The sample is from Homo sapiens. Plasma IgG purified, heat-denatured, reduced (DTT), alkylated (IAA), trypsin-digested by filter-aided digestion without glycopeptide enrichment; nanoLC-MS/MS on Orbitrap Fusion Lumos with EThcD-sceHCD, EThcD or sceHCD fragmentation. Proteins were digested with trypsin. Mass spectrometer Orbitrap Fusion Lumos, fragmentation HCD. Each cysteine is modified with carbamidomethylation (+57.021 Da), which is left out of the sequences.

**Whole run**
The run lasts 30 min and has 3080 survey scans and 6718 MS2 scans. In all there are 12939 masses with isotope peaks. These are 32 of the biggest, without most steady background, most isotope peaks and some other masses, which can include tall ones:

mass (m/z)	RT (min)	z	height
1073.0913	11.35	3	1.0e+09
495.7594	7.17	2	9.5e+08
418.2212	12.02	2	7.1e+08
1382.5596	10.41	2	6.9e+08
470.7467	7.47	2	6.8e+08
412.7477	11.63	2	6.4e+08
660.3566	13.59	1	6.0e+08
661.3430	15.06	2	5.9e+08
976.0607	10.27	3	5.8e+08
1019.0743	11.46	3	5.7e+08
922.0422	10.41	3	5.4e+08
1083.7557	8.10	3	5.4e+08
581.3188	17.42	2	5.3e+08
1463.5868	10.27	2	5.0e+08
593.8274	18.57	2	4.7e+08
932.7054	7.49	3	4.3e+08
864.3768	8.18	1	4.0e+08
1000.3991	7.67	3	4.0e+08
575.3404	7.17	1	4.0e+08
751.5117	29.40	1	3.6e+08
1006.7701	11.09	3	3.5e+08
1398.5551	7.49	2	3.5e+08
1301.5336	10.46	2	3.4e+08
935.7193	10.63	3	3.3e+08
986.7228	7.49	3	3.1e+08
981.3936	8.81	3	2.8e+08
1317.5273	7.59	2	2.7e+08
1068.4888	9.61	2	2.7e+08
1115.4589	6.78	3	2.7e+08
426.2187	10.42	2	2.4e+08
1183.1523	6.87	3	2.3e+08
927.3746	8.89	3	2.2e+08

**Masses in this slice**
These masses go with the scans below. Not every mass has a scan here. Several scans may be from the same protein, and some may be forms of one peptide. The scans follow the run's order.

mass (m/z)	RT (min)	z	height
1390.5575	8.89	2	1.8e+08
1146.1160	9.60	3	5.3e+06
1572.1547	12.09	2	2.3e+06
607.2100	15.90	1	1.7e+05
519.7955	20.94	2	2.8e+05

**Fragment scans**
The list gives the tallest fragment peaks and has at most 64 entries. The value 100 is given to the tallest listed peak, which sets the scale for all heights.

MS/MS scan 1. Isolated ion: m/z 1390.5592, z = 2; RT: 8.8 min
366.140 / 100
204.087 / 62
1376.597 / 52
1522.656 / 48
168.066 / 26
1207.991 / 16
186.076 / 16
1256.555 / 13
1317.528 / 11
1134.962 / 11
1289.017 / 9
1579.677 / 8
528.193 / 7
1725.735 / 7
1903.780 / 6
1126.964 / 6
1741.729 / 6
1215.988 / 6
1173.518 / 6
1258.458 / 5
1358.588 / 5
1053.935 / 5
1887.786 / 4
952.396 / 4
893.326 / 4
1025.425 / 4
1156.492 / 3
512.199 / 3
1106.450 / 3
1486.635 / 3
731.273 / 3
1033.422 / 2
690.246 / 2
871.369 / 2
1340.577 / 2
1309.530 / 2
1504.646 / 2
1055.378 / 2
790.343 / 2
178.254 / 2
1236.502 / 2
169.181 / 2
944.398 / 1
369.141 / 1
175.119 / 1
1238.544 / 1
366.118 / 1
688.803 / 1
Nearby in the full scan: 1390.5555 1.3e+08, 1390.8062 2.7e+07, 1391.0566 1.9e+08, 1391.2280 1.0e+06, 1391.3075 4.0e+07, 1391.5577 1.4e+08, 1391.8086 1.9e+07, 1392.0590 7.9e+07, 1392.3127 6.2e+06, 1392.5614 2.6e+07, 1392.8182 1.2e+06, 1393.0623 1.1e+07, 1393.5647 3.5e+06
Proposed peptide: unknown

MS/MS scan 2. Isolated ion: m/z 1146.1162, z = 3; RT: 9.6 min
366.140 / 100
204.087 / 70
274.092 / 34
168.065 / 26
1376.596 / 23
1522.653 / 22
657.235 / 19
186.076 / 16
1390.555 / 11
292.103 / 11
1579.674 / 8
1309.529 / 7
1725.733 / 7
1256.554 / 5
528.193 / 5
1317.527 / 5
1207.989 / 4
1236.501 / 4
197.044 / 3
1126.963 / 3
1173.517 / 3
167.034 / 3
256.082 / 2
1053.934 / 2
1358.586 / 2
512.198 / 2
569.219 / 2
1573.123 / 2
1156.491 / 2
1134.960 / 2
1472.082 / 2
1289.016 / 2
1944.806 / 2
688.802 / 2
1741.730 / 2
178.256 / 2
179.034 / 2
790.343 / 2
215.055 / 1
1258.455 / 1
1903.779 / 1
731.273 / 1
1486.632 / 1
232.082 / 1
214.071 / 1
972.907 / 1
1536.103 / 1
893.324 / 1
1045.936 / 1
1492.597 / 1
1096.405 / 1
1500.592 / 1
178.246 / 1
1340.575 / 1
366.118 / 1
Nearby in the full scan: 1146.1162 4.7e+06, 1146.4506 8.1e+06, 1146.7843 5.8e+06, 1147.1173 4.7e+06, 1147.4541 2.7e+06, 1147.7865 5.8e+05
Proposed peptide: unassigned

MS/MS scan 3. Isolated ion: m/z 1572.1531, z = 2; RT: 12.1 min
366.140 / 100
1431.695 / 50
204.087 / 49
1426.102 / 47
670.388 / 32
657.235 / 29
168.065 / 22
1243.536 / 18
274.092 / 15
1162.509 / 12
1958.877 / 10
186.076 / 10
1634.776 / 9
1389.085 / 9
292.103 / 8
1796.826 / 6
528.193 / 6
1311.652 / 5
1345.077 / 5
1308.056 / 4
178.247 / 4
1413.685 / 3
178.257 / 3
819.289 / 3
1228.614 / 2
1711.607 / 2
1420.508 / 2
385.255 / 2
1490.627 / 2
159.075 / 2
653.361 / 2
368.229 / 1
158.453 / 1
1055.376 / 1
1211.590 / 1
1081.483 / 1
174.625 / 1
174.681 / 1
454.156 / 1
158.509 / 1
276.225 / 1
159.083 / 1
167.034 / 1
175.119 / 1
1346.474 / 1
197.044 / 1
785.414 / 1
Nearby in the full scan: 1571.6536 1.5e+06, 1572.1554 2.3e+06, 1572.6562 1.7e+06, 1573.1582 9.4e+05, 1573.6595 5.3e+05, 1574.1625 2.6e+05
Proposed peptide: EN[Glycan:HexNAc4Hex5NeuAc1]ISDPTSPLR selected as M+1 [fairly confident]
Protein: Immunoglobulin J chain (JCHAIN, P01591)
Peak annotations: 168.065: HexNAc-2H2O oxonium | 175.119: y1 | 186.076: HexNAc-H2O oxonium | 204.087: HexNAc oxonium | 274.092: NeuAc-H2O oxonium | 292.103: NeuAc oxonium | 366.140: HexHexNAc oxonium | 368.229: y3-NH3 | 385.255: y3 | 528.193: Hex2HexNAc oxonium | 653.361: y6-NH3 | 657.235: HexHexNAcNeuAc oxonium | 670.388: y6 | 785.414: y7 | 1228.614: Y0 | 1431.695: Y1 | 1634.776: Y2 | 1796.826: Y3 | 1958.877: Y4

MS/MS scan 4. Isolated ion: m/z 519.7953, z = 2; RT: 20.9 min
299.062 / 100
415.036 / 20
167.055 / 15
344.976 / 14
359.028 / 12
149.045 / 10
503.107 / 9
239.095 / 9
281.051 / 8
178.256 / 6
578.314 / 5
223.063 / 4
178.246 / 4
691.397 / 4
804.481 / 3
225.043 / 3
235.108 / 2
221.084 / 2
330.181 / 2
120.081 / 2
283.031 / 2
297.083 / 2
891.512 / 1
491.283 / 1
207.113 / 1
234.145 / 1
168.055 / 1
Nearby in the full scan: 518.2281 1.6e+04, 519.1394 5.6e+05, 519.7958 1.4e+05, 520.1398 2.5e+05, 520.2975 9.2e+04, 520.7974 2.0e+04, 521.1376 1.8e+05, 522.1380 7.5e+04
Proposed peptide: FSLDLSKTK [leaning]
Protein: Complement C4-A (C4A, P0C0L4) (or a close relative), if the peptide is right
Peak annotations: 120.081: imm. F | 207.113: a2 | 235.108: b2 | 330.181: b3-H2O | 691.397: y6 | 804.481: y7 | 891.512: y8

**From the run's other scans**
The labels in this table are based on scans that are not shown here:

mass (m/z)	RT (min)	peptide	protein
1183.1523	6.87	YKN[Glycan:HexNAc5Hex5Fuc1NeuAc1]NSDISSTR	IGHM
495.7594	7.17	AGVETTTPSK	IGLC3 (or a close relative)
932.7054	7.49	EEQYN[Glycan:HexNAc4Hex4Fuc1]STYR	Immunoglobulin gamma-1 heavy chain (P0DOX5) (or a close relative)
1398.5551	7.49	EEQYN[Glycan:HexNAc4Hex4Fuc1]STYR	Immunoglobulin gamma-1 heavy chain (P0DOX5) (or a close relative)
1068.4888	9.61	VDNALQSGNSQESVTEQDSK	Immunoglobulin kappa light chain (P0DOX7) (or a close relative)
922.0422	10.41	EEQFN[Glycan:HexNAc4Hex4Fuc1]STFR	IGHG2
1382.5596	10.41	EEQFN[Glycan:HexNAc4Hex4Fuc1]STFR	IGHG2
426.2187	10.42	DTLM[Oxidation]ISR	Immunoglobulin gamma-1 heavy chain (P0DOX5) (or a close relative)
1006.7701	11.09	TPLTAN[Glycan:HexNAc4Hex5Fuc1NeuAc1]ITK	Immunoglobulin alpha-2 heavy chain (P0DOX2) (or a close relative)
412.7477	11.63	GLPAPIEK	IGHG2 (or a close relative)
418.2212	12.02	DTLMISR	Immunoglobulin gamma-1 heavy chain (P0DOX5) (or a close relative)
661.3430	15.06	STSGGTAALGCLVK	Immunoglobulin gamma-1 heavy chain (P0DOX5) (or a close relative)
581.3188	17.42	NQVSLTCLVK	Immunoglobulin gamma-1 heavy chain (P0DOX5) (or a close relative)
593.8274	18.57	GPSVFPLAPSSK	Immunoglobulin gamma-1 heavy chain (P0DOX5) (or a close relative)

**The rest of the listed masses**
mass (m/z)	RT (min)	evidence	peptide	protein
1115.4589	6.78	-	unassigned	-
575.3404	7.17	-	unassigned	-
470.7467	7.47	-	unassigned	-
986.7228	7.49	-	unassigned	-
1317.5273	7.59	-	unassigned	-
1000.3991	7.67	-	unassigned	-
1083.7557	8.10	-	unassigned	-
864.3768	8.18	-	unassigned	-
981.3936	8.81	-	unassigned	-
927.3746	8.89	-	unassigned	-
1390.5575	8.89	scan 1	unassigned	-
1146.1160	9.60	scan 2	unassigned	-
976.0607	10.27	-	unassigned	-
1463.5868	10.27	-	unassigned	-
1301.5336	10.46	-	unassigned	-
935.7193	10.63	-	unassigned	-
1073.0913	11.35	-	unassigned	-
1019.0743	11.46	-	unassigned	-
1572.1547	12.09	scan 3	EN[Glycan:HexNAc4Hex5NeuAc1]ISDPTSPLR selected as M+1	JCHAIN
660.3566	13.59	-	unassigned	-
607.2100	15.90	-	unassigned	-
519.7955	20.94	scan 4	FSLDLSKTK (uncertain)	C4A (or a close relative), if the peptide is right
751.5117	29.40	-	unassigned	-